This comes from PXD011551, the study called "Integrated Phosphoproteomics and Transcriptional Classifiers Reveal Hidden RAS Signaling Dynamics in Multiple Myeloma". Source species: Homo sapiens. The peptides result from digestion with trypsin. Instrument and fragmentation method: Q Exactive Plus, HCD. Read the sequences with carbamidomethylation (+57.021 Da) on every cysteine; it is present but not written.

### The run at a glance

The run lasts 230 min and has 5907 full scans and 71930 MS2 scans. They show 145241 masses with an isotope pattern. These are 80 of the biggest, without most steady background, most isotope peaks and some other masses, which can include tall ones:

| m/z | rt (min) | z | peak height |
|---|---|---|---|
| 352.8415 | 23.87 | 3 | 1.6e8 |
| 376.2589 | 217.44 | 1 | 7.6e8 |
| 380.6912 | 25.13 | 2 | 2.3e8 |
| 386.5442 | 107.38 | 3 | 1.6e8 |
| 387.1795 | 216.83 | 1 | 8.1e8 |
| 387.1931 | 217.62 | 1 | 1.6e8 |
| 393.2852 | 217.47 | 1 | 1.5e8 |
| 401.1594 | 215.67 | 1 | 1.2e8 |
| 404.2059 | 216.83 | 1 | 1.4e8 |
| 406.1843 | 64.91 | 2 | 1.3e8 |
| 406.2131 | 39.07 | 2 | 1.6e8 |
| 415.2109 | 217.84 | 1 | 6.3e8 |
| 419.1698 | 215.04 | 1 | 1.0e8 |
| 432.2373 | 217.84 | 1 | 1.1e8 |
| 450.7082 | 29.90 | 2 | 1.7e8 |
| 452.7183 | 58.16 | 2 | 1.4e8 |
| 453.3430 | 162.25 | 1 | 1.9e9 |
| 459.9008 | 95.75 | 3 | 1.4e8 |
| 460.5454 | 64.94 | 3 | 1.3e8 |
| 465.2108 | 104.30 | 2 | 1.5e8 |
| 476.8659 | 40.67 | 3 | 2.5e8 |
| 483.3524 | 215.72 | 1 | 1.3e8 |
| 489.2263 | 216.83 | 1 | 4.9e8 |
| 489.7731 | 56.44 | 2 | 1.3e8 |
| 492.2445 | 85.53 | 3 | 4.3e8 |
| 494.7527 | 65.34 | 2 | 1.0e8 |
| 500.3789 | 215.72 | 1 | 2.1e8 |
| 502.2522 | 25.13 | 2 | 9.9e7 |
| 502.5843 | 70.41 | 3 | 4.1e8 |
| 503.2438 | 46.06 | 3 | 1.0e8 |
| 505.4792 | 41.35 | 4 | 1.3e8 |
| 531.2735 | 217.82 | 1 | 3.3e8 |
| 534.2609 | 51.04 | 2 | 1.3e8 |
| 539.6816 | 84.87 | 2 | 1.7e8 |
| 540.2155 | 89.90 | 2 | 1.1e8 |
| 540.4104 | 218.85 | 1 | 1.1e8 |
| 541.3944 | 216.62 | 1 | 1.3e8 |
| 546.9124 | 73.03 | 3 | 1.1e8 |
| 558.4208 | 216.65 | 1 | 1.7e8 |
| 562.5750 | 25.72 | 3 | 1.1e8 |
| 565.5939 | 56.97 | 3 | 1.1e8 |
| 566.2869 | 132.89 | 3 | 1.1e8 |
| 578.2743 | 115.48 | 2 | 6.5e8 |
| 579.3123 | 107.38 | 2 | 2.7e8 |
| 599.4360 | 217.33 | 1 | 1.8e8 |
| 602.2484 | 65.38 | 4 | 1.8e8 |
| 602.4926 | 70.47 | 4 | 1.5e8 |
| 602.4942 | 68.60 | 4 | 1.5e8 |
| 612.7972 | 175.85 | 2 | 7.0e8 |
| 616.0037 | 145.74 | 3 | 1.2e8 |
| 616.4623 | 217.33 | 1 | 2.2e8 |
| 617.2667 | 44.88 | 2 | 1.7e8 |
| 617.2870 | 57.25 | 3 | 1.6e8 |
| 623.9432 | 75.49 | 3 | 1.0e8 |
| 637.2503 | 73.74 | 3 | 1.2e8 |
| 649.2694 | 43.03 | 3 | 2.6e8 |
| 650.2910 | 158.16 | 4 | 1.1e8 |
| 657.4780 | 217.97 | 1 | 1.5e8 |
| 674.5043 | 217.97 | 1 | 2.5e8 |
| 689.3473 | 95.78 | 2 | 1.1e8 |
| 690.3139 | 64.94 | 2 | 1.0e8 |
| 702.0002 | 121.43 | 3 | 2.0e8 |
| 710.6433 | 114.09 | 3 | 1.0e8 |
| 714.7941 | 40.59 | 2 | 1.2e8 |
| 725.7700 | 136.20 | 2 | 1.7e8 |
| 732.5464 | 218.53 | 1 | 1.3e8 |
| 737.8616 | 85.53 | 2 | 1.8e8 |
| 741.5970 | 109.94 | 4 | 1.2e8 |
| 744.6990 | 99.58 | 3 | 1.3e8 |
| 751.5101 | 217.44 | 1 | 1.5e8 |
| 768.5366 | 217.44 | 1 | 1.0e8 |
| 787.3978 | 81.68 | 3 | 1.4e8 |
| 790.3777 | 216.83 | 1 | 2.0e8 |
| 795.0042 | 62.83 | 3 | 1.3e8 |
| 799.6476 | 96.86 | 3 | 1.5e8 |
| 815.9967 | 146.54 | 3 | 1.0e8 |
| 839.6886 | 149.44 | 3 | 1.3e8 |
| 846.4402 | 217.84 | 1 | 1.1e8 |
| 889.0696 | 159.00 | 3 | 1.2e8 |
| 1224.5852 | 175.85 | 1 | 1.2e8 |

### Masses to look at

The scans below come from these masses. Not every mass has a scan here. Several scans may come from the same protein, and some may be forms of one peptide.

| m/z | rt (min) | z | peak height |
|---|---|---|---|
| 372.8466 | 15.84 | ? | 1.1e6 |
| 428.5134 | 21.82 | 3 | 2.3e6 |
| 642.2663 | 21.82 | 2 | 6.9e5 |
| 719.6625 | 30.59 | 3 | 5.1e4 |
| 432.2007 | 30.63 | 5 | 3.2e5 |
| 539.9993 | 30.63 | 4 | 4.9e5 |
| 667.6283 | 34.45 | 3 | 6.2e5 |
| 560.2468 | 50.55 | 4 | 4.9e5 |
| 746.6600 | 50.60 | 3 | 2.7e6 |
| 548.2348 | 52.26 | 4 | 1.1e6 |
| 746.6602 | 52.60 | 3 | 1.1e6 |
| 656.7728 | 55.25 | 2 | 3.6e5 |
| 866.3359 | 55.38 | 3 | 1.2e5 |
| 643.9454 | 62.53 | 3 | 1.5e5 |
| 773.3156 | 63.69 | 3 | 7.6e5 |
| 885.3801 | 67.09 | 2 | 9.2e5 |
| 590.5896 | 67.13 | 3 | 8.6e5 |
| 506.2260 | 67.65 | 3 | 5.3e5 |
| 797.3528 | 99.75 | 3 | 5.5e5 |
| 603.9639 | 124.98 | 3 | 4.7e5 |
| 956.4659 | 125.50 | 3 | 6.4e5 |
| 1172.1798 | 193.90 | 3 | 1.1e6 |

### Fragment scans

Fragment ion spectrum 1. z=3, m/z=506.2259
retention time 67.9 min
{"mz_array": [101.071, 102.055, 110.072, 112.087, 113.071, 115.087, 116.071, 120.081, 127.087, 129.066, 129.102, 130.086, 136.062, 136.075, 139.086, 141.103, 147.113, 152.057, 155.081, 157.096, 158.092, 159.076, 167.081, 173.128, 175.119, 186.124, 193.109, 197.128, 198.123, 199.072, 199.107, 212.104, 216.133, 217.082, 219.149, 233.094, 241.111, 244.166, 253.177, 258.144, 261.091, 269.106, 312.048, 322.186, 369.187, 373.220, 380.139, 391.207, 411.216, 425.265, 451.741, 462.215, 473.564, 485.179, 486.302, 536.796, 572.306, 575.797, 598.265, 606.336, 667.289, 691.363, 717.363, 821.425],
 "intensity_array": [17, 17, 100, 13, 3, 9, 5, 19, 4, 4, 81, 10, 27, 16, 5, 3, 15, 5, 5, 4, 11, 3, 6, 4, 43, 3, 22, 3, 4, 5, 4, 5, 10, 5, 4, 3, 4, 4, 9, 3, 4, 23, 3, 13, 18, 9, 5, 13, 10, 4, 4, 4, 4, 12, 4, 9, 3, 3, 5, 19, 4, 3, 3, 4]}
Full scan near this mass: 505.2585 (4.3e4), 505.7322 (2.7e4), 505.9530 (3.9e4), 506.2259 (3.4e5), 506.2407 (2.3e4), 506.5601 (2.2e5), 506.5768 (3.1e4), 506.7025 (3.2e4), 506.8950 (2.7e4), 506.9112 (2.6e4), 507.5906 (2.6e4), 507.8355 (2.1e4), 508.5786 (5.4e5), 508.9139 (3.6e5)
Explained peaks: 175.12 [y1], 322.19 [y2], 269.11 [b2], 485.18 [b4], 598.27 [b5], 158.09 [y1-NH3], 391.21 [y3-H3PO4], 606.34 [y5-H3PO4], 821.43 [y7-H3PO4], 411.22 [y7-H3PO4^2], 575.80 [y10-H3PO4^2], 380.14 [b3-H2O], 667.29 [b6-H2O], 241.11 [a2], 473.56 [p-H3PO4^3], 198.12 [internal-SK-H2O], 199.07 [internal-ES-H2O], 216.13 [internal-SK], 217.08 [internal-ES], 233.09 [internal-ME-CO], 261.09 [internal-ME], 101.07 [immonium Q], 102.06 [immonium E], 110.07 [immonium H], 112.09 [immonium R-NH3], 120.08 [immonium F]
First choice: HMESLSQSKS[Phospho]FR [strong, 85%]; HMESLSQS[Phospho]KSFR [very weak, 10%]
Source protein: Enhancer of mRNA-decapping protein 3 (EDC3, Q96F86)

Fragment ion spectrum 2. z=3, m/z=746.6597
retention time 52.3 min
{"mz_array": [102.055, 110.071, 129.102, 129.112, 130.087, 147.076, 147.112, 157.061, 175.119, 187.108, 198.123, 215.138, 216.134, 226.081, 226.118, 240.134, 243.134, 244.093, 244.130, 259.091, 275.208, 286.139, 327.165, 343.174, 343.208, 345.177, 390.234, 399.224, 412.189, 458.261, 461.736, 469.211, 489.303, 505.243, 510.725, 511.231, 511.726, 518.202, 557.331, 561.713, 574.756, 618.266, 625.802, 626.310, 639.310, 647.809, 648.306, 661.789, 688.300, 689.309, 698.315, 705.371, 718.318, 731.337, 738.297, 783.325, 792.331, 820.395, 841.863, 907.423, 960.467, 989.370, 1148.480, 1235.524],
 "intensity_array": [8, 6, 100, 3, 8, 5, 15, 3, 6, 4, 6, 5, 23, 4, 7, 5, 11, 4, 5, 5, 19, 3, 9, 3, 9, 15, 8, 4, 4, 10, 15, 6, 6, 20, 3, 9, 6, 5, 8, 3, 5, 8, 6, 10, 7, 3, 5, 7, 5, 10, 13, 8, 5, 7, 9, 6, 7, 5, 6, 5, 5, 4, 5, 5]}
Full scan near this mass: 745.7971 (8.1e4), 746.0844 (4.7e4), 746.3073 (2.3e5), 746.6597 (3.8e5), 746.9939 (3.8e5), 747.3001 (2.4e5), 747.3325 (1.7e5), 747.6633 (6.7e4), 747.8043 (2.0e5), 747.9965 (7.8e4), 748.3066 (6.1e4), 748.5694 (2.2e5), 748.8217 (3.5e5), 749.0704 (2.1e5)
Explained peaks: 147.11 [y1], 275.21 [y2], 390.23 [y3], 489.30 [y4], 705.37 [y6], 820.40 [y7], 907.42 [y8], 511.73 [y9^2], 216.13 [b2], 345.18 [b3], 458.26 [b4], 557.33 [b5], 129.10 [y1-H2O], 130.09 [y1-NH3], 187.11 [y3-NH3^2], 574.76 [y11-H3PO4^2], 1235.52 [y12-H3PO4], 618.27 [y12-H3PO4^2], 661.79 [y13-H3PO4^2], 792.33 [y16-H3PO4^2], 841.86 [y17-H3PO4^2], 198.12 [b2-H2O], 327.17 [b3-H2O], 718.32 [b15-H3PO4^2], 102.06 [immonium E]
First choice: SKELVSSSSSGS[Phospho]DSDSEVDKK [moderate, 75%]; SKELVSSSSS[Phospho]GSDSDSEVDKK [very weak, 15%]; SKELVSSSSSGSDS[Phospho]DSEVDKK [very weak, 5%]
Source protein: Activated RNA polymerase II transcriptional coactivator p15 (SUB1, P53999)

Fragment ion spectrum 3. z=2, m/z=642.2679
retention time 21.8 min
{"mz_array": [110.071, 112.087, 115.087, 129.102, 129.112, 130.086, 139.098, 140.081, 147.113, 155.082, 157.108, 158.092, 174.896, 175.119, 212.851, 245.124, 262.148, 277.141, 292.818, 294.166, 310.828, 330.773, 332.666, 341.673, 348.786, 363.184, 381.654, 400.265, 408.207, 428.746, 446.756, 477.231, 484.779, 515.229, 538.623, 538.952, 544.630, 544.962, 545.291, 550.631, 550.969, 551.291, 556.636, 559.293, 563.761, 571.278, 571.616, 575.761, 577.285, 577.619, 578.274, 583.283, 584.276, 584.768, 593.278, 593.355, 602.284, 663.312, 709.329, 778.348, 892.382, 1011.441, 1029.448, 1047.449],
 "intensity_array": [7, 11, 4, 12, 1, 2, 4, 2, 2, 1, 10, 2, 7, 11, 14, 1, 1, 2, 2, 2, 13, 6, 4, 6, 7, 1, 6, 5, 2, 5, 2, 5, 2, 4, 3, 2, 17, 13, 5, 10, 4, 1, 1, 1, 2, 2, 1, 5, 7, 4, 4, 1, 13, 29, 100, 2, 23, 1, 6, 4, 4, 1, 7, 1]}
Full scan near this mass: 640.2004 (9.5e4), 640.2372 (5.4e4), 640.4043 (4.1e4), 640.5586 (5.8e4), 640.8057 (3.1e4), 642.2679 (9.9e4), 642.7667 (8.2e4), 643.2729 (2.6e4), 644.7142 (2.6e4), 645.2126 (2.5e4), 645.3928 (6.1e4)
Explained peaks: 175.12 [y1], 262.15 [y2], 709.33 [y6], 294.17 [b2], 408.21 [b3], 157.11 [y1-H2O], 158.09 [y1-NH3], 245.12 [y2-NH3], 778.35 [y7-H3PO4], 892.38 [y8-H3PO4], 1029.45 [y9-H3PO4], 515.23 [y9-H3PO4^2], 277.14 [b2-NH3], 477.23 [b4-H3PO4], 663.31 [b5-H3PO4], 1011.44 [b9-H3PO4], 129.11 [a1], 593.28 [p-H3PO4^2], 110.07 [immonium H], 112.09 [immonium R-NH3]
First choice: RHNS[Phospho]WSSSSR [very strong, 98%]
Source protein: Enhancer of mRNA-decapping protein 3 (EDC3, Q96F86)

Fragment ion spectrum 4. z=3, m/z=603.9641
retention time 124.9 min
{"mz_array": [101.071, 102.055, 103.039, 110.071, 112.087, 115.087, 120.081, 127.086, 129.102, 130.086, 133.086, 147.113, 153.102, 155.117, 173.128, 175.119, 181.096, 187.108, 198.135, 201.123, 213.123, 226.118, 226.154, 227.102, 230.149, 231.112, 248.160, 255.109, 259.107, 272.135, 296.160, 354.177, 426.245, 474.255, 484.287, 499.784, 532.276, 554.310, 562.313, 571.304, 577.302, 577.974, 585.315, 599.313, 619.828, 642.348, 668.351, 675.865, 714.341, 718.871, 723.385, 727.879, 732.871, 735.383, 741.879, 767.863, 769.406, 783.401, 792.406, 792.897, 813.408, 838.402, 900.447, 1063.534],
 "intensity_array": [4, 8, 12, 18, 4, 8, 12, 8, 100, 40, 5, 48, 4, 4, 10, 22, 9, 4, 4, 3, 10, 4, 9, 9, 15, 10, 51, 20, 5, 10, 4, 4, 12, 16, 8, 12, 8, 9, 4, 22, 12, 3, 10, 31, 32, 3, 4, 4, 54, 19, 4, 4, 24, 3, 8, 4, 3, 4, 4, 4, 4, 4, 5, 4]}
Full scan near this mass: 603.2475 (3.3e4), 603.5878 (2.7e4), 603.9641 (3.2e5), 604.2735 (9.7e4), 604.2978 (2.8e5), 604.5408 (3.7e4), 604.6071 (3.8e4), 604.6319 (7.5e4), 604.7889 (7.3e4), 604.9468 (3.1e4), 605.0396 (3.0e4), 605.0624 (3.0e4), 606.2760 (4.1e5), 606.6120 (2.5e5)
Explained peaks: 147.11 [y1], 248.16 [y2], 474.26 [y4], 272.14 [b2], 484.29 [b4], 599.31 [b5], 714.34 [b6], 813.41 [b7], 900.45 [b8], 585.32 [b10^2], 129.10 [y1-H2O], 130.09 [y1-NH3], 230.15 [y2-H2O], 499.78 [y9-H3PO4^2], 255.11 [b2-NH3], 354.18 [b3-NH3], 619.83 [b11-H3PO4^2], 668.35 [b12-H3PO4^2], 732.87 [b13-H3PO4^2], 783.40 [b14-H3PO4^2], 571.30 [p-H3PO4^3], 173.13 [internal-SI-CO], 187.11 [internal-VS], 201.12 [internal-SI], 227.10 [internal-PE], 102.06 [immonium E], 112.09 [immonium R-NH3]
First choice: DRVLDDVSIRS[Phospho]PETK [very strong, 98%]
Source protein: Nucleosome-remodeling factor subunit BPTF (BPTF, Q12830)

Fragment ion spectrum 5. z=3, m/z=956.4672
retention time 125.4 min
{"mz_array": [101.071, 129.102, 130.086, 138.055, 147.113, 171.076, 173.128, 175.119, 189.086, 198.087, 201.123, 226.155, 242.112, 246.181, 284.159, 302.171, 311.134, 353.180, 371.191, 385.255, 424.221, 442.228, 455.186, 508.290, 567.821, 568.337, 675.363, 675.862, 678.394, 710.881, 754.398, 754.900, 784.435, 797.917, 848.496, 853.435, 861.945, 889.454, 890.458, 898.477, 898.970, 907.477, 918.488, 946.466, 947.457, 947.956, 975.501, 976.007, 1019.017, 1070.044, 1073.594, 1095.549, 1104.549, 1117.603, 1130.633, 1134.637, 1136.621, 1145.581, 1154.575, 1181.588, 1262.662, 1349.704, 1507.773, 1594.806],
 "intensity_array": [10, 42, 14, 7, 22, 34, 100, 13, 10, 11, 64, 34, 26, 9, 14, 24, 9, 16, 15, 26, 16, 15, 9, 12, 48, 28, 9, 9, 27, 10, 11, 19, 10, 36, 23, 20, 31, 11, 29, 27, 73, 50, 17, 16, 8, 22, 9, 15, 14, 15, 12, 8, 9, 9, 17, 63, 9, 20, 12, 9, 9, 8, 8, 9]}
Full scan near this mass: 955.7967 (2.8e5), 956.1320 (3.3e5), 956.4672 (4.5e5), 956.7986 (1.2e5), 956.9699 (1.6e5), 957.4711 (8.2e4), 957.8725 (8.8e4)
Explained peaks: 147.11 [y1], 246.18 [y2], 784.44 [y7], 1134.64 [y10], 567.82 [y10^2], 1349.70 [y12], 675.36 [y12^2], 710.88 [y13^2], 1507.77 [y14], 754.40 [y14^2], 1594.81 [y15], 797.92 [y15^2], 861.95 [y16^2], 918.49 [y17^2], 975.50 [y18^2], 1019.02 [y19^2], 201.12 [b2], 302.17 [b3], 129.10 [y1-H2O], 130.09 [y1-NH3], 1117.60 [y10-NH3], 853.44 [y16-NH3^2], 1154.58 [y22-H3PO4^2], 284.16 [b3-H2O], 371.19 [b4-H2O], 442.23 [b5-H2O], 173.13 [a2], 171.08 [internal-TS-H2O], 189.09 [internal-TS], 101.07 [immonium Q], 675.86 [y12^2+i], 754.90 [y14^2+i], 976.01 [y18^2+i]
First choice: SLTSATS[Phospho]TSNIQSSASQPPRPQQGQVK isolated at M+2 [weak, 55%]; SLTSAT[Phospho]STSNIQSSASQPPRPQQGQVK isolated at M+2 [very weak, 25%]; SLTSATST[Phospho]SNIQSSASQPPRPQQGQVK isolated at M+2 [very weak, 10%]
Source protein: Nucleosome-remodeling factor subunit BPTF (BPTF, Q12830)

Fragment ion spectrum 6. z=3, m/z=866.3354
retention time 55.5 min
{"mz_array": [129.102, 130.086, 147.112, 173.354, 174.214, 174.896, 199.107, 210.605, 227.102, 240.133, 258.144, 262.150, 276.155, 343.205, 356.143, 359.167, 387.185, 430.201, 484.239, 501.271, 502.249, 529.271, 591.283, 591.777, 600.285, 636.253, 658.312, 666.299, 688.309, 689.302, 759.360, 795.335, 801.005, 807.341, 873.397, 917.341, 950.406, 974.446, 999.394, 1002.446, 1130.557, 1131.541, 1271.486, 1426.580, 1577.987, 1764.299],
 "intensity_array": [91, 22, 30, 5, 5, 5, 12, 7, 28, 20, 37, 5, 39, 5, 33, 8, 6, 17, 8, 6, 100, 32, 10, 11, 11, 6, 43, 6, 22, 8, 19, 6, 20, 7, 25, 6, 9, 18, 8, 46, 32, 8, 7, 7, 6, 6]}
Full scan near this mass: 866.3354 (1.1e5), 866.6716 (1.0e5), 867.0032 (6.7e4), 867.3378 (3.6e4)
Explained peaks: 147.11 [y1], 276.16 [y2], 502.25 [y4], 688.31 [y6], 359.17 [b3], 430.20 [b4], 529.27 [b5], 658.31 [b6], 759.36 [b7], 873.40 [b8], 1002.45 [b9], 1130.56 [b10], 129.10 [y1-H2O], 130.09 [y1-NH3], 258.14 [y2-H2O], 387.19 [y3-H2O], 484.24 [y4-H2O], 600.29 [b11-H3PO4^2], 999.39 [b18-H3PO4^2], 974.45 [a9], 199.11 [internal-EP-CO], 227.10 [internal-EP], 356.14 [internal-EPE]
First choice: SRDAVETNEKS[Phospho]NDS[Phospho]TDGEPEEK [weak, 60%]; SRDAVETNEKS[Phospho]NDST[Phospho]DGEPEEK [very weak, 20%]; SRDAVETNEKSNDS[Phospho]T[Phospho]DGEPEEK [very weak, 20%]
Source protein: TATA-binding protein-associated factor 172 (BTAF1, O14981)

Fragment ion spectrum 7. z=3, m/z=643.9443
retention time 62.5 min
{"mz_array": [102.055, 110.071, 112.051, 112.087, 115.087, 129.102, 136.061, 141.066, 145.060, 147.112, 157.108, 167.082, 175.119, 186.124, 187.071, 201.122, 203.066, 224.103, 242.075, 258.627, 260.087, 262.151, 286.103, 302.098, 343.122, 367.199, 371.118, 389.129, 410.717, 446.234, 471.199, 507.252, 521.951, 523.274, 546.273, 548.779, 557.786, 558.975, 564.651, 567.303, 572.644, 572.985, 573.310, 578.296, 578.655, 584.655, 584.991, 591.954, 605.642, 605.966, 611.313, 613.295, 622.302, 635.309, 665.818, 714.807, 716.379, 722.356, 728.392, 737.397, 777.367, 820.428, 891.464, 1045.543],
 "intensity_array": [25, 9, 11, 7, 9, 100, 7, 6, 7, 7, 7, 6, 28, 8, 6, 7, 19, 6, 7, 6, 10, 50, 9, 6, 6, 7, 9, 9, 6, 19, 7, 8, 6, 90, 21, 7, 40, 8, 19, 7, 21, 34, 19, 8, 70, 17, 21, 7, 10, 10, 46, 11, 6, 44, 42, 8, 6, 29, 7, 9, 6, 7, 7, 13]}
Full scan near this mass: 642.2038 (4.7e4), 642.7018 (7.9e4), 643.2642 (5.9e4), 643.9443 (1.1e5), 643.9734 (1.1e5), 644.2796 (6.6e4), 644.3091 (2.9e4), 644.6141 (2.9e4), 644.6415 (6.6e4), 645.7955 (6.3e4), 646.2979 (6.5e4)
Explained peaks: 175.12 [y1], 507.25 [y5], 578.30 [y6], 635.31 [y7], 820.43 [y9], 410.72 [y9^2], 891.46 [y10], 446.23 [y10^2], 1045.54 [y12], 523.27 [y12^2], 714.81 [y15^2], 203.07 [b2], 260.09 [b3], 389.13 [b4], 157.11 [y1-H2O], 557.79 [y13-H2O^2], 622.30 [y14-H2O^2], 665.82 [y15-H3PO4^2], 722.36 [y16-H3PO4^2], 242.08 [b3-H2O], 371.12 [b4-H2O], 302.10 [internal-N[Deamidated]GE], 102.06 [immonium E], 112.09 [immonium R-NH3]
First choice: SN[Deamidated]GELS[Phospho]ESPGAGKGASGSTR [strong, 90%]
Source protein: Nucleosome-remodeling factor subunit BPTF (BPTF, Q12830)

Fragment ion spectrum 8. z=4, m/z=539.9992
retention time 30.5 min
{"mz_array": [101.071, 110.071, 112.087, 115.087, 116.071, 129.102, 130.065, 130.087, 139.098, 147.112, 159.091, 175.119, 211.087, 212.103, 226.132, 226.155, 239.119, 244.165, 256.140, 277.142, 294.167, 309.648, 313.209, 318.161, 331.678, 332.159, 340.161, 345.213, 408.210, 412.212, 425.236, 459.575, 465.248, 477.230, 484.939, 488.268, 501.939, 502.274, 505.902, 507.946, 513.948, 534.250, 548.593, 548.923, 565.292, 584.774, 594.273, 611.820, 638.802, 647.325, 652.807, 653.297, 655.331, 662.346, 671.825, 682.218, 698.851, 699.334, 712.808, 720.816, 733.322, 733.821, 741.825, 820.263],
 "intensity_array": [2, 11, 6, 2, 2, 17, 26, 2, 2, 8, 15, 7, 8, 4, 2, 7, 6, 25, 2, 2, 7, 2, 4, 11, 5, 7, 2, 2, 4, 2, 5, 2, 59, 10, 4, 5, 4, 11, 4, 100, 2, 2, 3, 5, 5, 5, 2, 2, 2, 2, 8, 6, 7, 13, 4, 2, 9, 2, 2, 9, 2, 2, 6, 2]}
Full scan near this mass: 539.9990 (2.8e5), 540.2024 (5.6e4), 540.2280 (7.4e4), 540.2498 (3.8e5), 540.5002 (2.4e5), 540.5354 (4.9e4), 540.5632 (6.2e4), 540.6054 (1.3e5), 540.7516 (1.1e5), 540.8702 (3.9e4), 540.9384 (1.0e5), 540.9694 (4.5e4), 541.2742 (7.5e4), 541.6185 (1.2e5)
Explained peaks: 147.11 [y1], 244.17 [y2], 345.21 [y3], 611.82 [y11^2], 655.33 [y12^2], 698.85 [y13^2], 294.17 [b2], 408.21 [b3], 129.10 [y1-H2O], 130.09 [y1-NH3], 226.16 [y2-H2O], 277.14 [b2-NH3], 477.23 [b4-H3PO4], 239.12 [b4-H3PO4^2], 332.16 [b5-H3PO4^2], 652.81 [b11-H3PO4^2], 340.16 [internal-PNQ], 101.07 [immonium Q], 110.07 [immonium H], 112.09 [immonium R-NH3], 159.09 [immonium W]
First choice: RHNS[Phospho]WSSSSRHPNQATPK [very strong, 99%]
Source protein: Enhancer of mRNA-decapping protein 3 (EDC3, Q96F86)

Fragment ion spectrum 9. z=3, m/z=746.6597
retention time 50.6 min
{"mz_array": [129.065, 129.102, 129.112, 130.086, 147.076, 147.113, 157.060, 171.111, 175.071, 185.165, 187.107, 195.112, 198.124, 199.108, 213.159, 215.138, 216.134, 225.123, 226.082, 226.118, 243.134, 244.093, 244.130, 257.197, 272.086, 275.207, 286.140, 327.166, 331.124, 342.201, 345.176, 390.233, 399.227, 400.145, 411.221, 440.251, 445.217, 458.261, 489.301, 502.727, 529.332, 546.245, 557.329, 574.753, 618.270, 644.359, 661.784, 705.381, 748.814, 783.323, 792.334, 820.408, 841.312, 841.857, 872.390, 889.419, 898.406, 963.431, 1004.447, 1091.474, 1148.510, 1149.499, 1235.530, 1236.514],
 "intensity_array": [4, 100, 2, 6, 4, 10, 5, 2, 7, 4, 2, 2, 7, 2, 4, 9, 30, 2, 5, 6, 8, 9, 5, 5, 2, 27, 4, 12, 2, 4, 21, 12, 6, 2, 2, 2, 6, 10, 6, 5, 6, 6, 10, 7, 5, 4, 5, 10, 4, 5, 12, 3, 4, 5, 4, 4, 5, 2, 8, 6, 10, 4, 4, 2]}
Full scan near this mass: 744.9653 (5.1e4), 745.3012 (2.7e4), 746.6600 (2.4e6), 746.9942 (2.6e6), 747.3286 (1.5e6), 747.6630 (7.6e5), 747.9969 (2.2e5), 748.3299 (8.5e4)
Explained peaks: 147.11 [y1], 275.21 [y2], 390.23 [y3], 489.30 [y4], 705.38 [y6], 820.41 [y7], 216.13 [b2], 345.18 [b3], 458.26 [b4], 557.33 [b5], 644.36 [b6], 129.10 [y1-H2O], 130.09 [y1-NH3], 257.20 [y2-H2O], 187.11 [y3-NH3^2], 889.42 [y8-H3PO4], 445.22 [y8-H3PO4^2], 1004.45 [y9-H3PO4], 502.73 [y9-H3PO4^2], 1091.47 [y10-H3PO4], 546.25 [y10-H3PO4^2], 1148.51 [y11-H3PO4], 574.75 [y11-H3PO4^2], 1235.53 [y12-H3PO4], 618.27 [y12-H3PO4^2], 661.78 [y13-H3PO4^2], 748.81 [y15-H3PO4^2], 792.33 [y16-H3PO4^2], 898.41 [y18-H3PO4^2], 198.12 [b2-H2O], 199.11 [b2-NH3], 327.17 [b3-H2O], 440.25 [b4-H2O], 529.33 [a5], 147.08 [internal-SS-CO], 157.06 [internal-SS-H2O], 175.07 [internal-SS], 185.17 [internal-LV-CO], 213.16 [internal-LV], 215.14 [internal-EL-CO], 225.12 [internal-EL-H2O], 243.13 [internal-EL], 244.13 [internal-DK], 342.20 [internal-ELV]
First choice: SKELVSSSSSGSDS[Phospho]DSEVDKK [very strong, 98%]
Source protein: Activated RNA polymerase II transcriptional coactivator p15 (SUB1, P53999)

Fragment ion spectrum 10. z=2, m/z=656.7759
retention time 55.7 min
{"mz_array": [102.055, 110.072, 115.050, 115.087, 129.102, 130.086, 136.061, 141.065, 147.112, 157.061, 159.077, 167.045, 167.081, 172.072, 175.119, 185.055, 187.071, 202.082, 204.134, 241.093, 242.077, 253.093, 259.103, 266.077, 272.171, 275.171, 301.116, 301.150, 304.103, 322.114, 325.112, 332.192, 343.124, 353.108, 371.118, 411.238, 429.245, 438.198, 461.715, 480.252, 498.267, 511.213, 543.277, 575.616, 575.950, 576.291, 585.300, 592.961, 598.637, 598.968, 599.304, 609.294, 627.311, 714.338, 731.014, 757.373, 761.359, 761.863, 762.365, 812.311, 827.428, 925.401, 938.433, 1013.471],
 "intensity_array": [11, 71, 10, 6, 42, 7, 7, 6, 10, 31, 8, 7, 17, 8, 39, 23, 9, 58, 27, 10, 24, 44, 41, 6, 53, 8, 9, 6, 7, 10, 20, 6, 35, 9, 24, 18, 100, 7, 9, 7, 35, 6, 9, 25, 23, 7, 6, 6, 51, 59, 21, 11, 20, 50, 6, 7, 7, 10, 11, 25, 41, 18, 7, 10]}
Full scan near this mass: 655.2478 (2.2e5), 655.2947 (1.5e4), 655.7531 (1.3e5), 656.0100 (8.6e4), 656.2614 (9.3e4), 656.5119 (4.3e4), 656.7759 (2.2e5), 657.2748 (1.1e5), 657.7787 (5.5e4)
Explained peaks: 147.11 [y1], 204.13 [y2], 275.17 [y3], 332.19 [y4], 429.25 [y5], 812.31 [y8], 925.40 [y9], 202.08 [b2], 259.10 [b3], 129.10 [y1-H2O], 130.09 [y1-NH3], 498.27 [y6-H3PO4], 627.31 [y7-H3PO4], 714.34 [y8-H3PO4], 827.43 [y9-H3PO4], 185.06 [b2-NH3], 241.09 [b3-H2O], 242.08 [b3-NH3], 371.12 [b4-NH3], 159.08 [internal-GE-CO], 172.07 [internal-NG], 187.07 [internal-GE], 301.12 [internal-NGE], 102.06 [immonium E]
First choice: SNGELSES[Phospho]PGAGK [very strong, 98%]
Source protein: Nucleosome-remodeling factor subunit BPTF (BPTF, Q12830)

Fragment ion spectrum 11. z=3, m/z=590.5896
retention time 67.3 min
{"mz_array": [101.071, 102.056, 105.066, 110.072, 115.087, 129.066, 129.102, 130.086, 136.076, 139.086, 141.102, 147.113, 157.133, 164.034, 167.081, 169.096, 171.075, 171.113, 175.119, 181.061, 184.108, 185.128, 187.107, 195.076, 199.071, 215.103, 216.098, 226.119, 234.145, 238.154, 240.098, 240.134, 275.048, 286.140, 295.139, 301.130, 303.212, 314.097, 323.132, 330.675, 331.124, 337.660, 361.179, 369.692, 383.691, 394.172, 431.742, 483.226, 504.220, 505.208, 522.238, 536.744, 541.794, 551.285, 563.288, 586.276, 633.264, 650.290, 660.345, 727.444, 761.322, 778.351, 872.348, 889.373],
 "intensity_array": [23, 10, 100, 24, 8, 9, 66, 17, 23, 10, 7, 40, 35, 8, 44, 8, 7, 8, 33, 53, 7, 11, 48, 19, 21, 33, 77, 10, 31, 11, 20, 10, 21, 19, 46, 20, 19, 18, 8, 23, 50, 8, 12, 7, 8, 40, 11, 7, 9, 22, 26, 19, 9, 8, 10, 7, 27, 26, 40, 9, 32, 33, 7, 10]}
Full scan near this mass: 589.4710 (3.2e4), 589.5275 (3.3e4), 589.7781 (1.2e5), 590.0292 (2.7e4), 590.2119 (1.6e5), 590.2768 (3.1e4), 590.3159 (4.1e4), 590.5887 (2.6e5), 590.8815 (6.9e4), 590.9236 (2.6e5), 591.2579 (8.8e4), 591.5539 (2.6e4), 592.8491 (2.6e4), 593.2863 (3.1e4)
Explained peaks: 147.11 [y1], 234.15 [y2], 394.17 [y3], 522.24 [y4], 650.29 [y5], 778.35 [y6], 216.10 [b2], 331.12 [b3], 129.10 [y1-H2O], 130.09 [y1-NH3], 504.22 [y4-H2O], 505.21 [y4-NH3], 633.26 [y5-NH3], 761.32 [y6-NH3], 536.74 [y9-H3PO4^2], 586.28 [y10-H3PO4^2], 199.07 [b2-NH3], 314.10 [b3-NH3], 286.14 [internal-DVA], 101.07 [immonium Q]
First choice: SQDVAVS[Phospho]PQQQQCSK [very strong, 99%]
Source protein: Enhancer of mRNA-decapping protein 3 (EDC3, Q96F86)

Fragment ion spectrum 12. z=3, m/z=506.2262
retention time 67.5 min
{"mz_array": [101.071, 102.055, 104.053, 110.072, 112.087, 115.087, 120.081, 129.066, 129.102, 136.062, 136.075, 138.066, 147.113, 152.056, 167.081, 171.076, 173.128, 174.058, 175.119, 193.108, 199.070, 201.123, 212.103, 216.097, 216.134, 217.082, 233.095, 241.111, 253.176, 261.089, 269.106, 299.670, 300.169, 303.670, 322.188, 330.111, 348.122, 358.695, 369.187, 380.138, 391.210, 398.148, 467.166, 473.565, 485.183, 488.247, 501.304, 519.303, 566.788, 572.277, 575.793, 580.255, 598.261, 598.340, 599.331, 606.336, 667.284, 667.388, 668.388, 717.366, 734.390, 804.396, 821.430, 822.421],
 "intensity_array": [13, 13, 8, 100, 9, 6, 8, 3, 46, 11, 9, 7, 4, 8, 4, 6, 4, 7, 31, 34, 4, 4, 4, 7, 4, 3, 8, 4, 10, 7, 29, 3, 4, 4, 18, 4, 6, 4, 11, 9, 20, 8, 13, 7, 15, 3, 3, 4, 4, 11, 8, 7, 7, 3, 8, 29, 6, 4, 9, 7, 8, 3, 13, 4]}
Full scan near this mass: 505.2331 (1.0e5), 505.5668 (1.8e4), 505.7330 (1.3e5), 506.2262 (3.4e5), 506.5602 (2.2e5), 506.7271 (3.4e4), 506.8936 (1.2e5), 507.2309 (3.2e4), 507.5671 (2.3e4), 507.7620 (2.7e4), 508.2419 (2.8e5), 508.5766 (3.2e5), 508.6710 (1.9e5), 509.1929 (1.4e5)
The same precursor as scan 1 and at about the same time. The peaks in common include scan 1's b2, b4, b5, y1 and y2.
Explained peaks: 175.12 [y1], 322.19 [y2], 269.11 [b2], 398.15 [b3], 485.18 [b4], 598.26 [b5], 391.21 [y3-H3PO4], 519.30 [y4-H3PO4], 606.34 [y5-H3PO4], 303.67 [y5-H3PO4^2], 734.39 [y6-H3PO4], 821.43 [y7-H3PO4], 575.79 [y10-H3PO4^2], 380.14 [b3-H2O], 467.17 [b4-H2O], 580.26 [b5-H2O], 667.28 [b6-H2O], 241.11 [a2], 473.57 [p-H3PO4^3], 173.13 [internal-SL-CO], 199.07 [internal-ES-H2O], 201.12 [internal-SL], 216.10 [internal-SQ], 216.13 [internal-SK], 217.08 [internal-ES], 233.10 [internal-ME-CO], 261.09 [internal-ME], 330.11 [internal-MES-H2O], 348.12 [internal-MES], 101.07 [immonium Q], 102.06 [immonium E], 104.05 [immonium M], 110.07 [immonium H], 112.09 [immonium R-NH3], 120.08 [immonium F]
First choice: HMESLSQSKS[Phospho]FR [very strong, 98%]
Source protein: Enhancer of mRNA-decapping protein 3 (EDC3, Q96F86)

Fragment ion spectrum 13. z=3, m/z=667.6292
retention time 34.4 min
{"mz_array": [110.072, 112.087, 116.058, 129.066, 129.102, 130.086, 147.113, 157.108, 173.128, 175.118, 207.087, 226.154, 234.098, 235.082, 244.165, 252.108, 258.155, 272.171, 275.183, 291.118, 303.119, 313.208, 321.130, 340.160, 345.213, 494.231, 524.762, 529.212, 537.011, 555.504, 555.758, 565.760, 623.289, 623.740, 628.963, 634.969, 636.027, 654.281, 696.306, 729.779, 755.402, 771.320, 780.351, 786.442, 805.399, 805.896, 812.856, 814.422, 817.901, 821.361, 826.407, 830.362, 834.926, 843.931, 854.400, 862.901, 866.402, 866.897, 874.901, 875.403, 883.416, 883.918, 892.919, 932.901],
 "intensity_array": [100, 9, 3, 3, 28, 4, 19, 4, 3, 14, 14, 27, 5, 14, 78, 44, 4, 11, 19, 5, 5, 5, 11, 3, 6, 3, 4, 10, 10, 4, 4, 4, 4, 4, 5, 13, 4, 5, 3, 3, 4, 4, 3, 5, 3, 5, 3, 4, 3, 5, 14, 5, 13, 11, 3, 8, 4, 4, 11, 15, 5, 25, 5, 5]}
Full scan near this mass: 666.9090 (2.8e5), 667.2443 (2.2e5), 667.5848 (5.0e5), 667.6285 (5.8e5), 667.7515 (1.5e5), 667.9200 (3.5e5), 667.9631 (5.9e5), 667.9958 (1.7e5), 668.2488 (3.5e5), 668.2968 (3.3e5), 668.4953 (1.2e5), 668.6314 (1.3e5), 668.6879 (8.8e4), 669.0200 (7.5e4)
Explained peaks: 147.11 [y1], 244.17 [y2], 345.21 [y3], 755.40 [y7], 252.11 [b2], 623.74 [b10^2], 129.10 [y1-H2O], 130.09 [y1-NH3], 226.15 [y2-H2O], 826.41 [y15-H3PO4^2], 883.42 [y16-H3PO4^2], 234.10 [b2-H2O], 235.08 [b2-NH3], 321.13 [b3-H3PO4], 634.97 [p-H3PO4^3], 340.16 [internal-PNQ], 110.07 [immonium H], 112.09 [immonium R-NH3]
First choice: HNS[Phospho]WSSSSRHPNQATPK [weak, 40%]; HNSWSSSS[Phospho]RHPNQATPK [very weak, 15%]; HNSWS[Phospho]SSSRHPNQATPK [very weak, 15%]; HNSWSS[Phospho]SSRHPNQATPK [very weak, 10%]
Source protein: Enhancer of mRNA-decapping protein 3 (EDC3, Q96F86)

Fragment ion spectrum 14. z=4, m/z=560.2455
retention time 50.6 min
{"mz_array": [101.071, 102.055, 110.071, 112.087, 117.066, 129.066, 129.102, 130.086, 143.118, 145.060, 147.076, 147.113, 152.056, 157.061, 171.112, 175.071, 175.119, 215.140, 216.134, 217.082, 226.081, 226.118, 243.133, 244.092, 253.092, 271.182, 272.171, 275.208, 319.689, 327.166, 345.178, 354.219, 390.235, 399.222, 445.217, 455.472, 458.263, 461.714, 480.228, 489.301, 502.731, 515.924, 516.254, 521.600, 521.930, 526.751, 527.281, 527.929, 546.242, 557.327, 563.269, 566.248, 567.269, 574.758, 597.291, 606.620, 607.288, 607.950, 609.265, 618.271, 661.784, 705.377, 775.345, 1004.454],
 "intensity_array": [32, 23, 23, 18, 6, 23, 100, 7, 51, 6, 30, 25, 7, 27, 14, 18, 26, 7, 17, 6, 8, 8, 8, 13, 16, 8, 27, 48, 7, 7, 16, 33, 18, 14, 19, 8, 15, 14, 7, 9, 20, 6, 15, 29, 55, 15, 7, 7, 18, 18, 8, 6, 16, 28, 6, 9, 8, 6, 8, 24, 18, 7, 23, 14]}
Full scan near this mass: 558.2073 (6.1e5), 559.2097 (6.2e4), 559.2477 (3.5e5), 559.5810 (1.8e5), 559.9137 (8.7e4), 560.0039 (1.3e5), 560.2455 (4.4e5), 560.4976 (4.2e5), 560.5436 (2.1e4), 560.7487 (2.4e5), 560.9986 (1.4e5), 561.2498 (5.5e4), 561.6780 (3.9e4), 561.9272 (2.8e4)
The same neutral mass as scan 9, in a different charge state and at about the same time. Recurring here: scan 9's b3, b4, b5, y1, y2, y3, y4 and y6.
Explained peaks: 147.11 [y1], 275.21 [y2], 390.24 [y3], 489.30 [y4], 705.38 [y6], 216.13 [b2], 345.18 [b3], 458.26 [b4], 557.33 [b5], 129.10 [y1-H2O], 130.09 [y1-NH3], 445.22 [y8-H3PO4^2], 1004.45 [y9-H3PO4], 502.73 [y9-H3PO4^2], 546.24 [y10-H3PO4^2], 574.76 [y11-H3PO4^2], 618.27 [y12-H3PO4^2], 661.78 [y13-H3PO4^2], 327.17 [b3-H2O], 516.25 [b11-H2O^2], 102.06 [immonium E]
First choice: SKELVSSSSSGSDS[Phospho]DSEVDKK [strong, 95%]
Source protein: Activated RNA polymerase II transcriptional coactivator p15 (SUB1, P53999)

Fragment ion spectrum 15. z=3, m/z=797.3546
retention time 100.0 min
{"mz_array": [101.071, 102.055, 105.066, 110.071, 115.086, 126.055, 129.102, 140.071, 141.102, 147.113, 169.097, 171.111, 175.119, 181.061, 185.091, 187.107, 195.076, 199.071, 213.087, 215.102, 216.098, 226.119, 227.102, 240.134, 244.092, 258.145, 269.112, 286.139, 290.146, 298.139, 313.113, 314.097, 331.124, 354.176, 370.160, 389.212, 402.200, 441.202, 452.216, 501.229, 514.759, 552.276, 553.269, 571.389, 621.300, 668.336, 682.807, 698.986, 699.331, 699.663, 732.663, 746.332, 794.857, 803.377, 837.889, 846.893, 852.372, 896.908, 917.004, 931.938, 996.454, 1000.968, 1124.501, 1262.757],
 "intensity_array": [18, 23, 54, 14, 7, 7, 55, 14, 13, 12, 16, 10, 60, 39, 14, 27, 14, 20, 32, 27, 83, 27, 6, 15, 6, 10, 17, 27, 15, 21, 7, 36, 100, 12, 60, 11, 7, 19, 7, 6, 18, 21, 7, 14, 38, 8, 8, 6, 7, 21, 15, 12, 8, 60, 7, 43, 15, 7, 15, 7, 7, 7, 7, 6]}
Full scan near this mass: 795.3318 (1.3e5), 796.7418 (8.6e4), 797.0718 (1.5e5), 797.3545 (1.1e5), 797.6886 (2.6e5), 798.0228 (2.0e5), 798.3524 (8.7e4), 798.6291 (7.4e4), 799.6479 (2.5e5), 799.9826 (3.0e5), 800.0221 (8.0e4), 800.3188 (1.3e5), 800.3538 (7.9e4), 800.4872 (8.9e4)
Explained peaks: 175.12 [y1], 290.15 [y2], 389.21 [y3], 552.28 [y4], 852.37 [y13^2], 216.10 [b2], 331.12 [b3], 501.23 [b5], 621.30 [y5-H3PO4], 996.45 [y8-H3PO4], 803.38 [y13-H3PO4^2], 846.89 [y14-H3PO4^2], 931.94 [y16-H3PO4^2], 199.07 [b2-NH3], 313.11 [b3-H2O], 314.10 [b3-NH3], 169.10 [internal-VS-H2O], 171.11 [internal-VA], 185.09 [internal-SP], 187.11 [internal-VS], 215.10 [internal-DV], 226.12 [internal-PQ], 240.13 [internal-AVS-H2O], 244.09 [internal-QD], 258.15 [internal-AVS], 286.14 [internal-DVA], 354.18 [internal-PQQ], 101.07 [immonium Q]
First choice: SQDVAVSPQQQQCSKS[Phospho]YVDR [strong, 95%]; SQDVAVSPQQQQCS[Phospho]KSYVDR [very weak, 5%]
Source protein: Enhancer of mRNA-decapping protein 3 (EDC3, Q96F86)

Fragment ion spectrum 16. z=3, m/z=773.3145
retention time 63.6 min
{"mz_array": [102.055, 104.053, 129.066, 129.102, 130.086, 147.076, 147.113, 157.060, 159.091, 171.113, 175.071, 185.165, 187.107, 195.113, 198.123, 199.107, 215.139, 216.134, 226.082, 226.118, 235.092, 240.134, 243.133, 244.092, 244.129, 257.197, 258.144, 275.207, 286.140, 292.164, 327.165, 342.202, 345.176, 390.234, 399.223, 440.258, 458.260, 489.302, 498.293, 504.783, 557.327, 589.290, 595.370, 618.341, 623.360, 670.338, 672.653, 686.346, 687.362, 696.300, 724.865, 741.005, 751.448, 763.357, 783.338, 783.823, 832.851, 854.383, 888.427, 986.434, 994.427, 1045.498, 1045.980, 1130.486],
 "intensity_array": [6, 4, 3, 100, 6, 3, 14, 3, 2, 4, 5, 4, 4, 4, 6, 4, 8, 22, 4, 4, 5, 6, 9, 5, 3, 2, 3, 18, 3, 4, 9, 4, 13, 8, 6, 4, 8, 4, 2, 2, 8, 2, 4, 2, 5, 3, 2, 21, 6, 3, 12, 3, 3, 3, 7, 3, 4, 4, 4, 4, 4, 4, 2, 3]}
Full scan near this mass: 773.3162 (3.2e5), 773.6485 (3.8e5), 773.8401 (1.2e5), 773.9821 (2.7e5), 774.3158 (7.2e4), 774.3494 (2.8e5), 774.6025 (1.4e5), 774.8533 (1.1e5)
Explained peaks: 147.11 [y1], 275.21 [y2], 390.23 [y3], 489.30 [y4], 618.34 [y5], 216.13 [b2], 345.18 [b3], 458.26 [b4], 557.33 [b5], 129.10 [y1-H2O], 130.09 [y1-NH3], 257.20 [y2-H2O], 187.11 [y3-NH3^2], 687.36 [y6-H3PO4], 198.12 [b2-H2O], 199.11 [b2-NH3], 327.17 [b3-H2O], 888.43 [b9-NH3], 342.20 [internal-ELV], 102.06 [immonium E]
First choice: SKELVSSSSSGS[Phospho]DSDS[Phospho]EVDKK [very weak, 15%]; SKELVSSSSSGSDS[Phospho]DS[Phospho]EVDKK [very weak, 15%]; SKELVSSSSS[Phospho]GSDSDS[Phospho]EVDKK [very weak, 10%]; SKELVS[Phospho]SSSSGSDSDS[Phospho]EVDKK [very weak, 5%]
Source protein: Activated RNA polymerase II transcriptional coactivator p15 (SUB1, P53999), if the peptide is right

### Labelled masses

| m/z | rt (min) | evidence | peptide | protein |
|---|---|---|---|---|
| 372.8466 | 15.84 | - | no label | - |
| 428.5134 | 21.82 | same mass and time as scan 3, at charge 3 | RHNS[Phospho]WSSSSR | EDC3 |
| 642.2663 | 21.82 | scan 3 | RHNS[Phospho]WSSSSR | EDC3 |
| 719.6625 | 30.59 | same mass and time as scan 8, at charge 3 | RHNS[Phospho]WSSSSRHPNQATPK | EDC3 |
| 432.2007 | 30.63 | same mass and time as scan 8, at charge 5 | RHNS[Phospho]WSSSSRHPNQATPK | EDC3 |
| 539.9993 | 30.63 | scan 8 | RHNS[Phospho]WSSSSRHPNQATPK | EDC3 |
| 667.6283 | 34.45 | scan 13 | HNS[Phospho]WSSSSRHPNQATPK (site uncertain) | EDC3 |
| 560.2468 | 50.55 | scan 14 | SKELVSSSSSGSDS[Phospho]DSEVDKK | SUB1 |
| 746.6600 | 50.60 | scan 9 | SKELVSSSSSGSDS[Phospho]DSEVDKK | SUB1 |
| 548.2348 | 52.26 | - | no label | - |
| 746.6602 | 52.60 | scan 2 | SKELVSSSSSGS[Phospho]DSDSEVDKK (site uncertain) | SUB1 |
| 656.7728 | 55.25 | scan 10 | SNGELSES[Phospho]PGAGK | BPTF |
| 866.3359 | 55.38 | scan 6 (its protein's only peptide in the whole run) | SRDAVETNEKS[Phospho]NDS[Phospho]TDGEPEEK (site uncertain) | BTAF1 (rests on one peptide) |
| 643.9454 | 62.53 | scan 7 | SN[Deamidated]GELS[Phospho]ESPGAGKGASGSTR | BPTF |
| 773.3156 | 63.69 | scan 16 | SKELVSSSSSGS[Phospho]DSDS[Phospho]EVDKK (only a guess) | SUB1, if the peptide is right |
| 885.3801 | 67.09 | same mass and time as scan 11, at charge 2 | SQDVAVS[Phospho]PQQQQCSK | EDC3 |
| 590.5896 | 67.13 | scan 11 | SQDVAVS[Phospho]PQQQQCSK | EDC3 |
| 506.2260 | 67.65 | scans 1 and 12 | HMESLSQSKS[Phospho]FR | EDC3 |
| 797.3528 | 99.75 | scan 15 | SQDVAVSPQQQQCSKS[Phospho]YVDR (site uncertain) | EDC3 |
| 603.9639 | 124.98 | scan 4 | DRVLDDVSIRS[Phospho]PETK | BPTF |
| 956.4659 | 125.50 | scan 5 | SLTSATS[Phospho]TSNIQSSASQPPRPQQGQVK isolated at M+2 (site uncertain) | BPTF |
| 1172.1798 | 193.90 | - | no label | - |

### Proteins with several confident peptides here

- Scans 1, 3, 8, 11, 12, 13 and 15: 6 peptides of Enhancer of mRNA-decapping protein 3 (EDC3, Q96F86). These scans cover residues 125-156 and 158-175 of its 508 residues.
- Scans 4, 5, 7 and 10: 4 peptides of Nucleosome-remodeling factor subunit BPTF (BPTF, Q12830). These scans cover residues 756-775, 1290-1304 and 2246-2272 of its 3046 residues.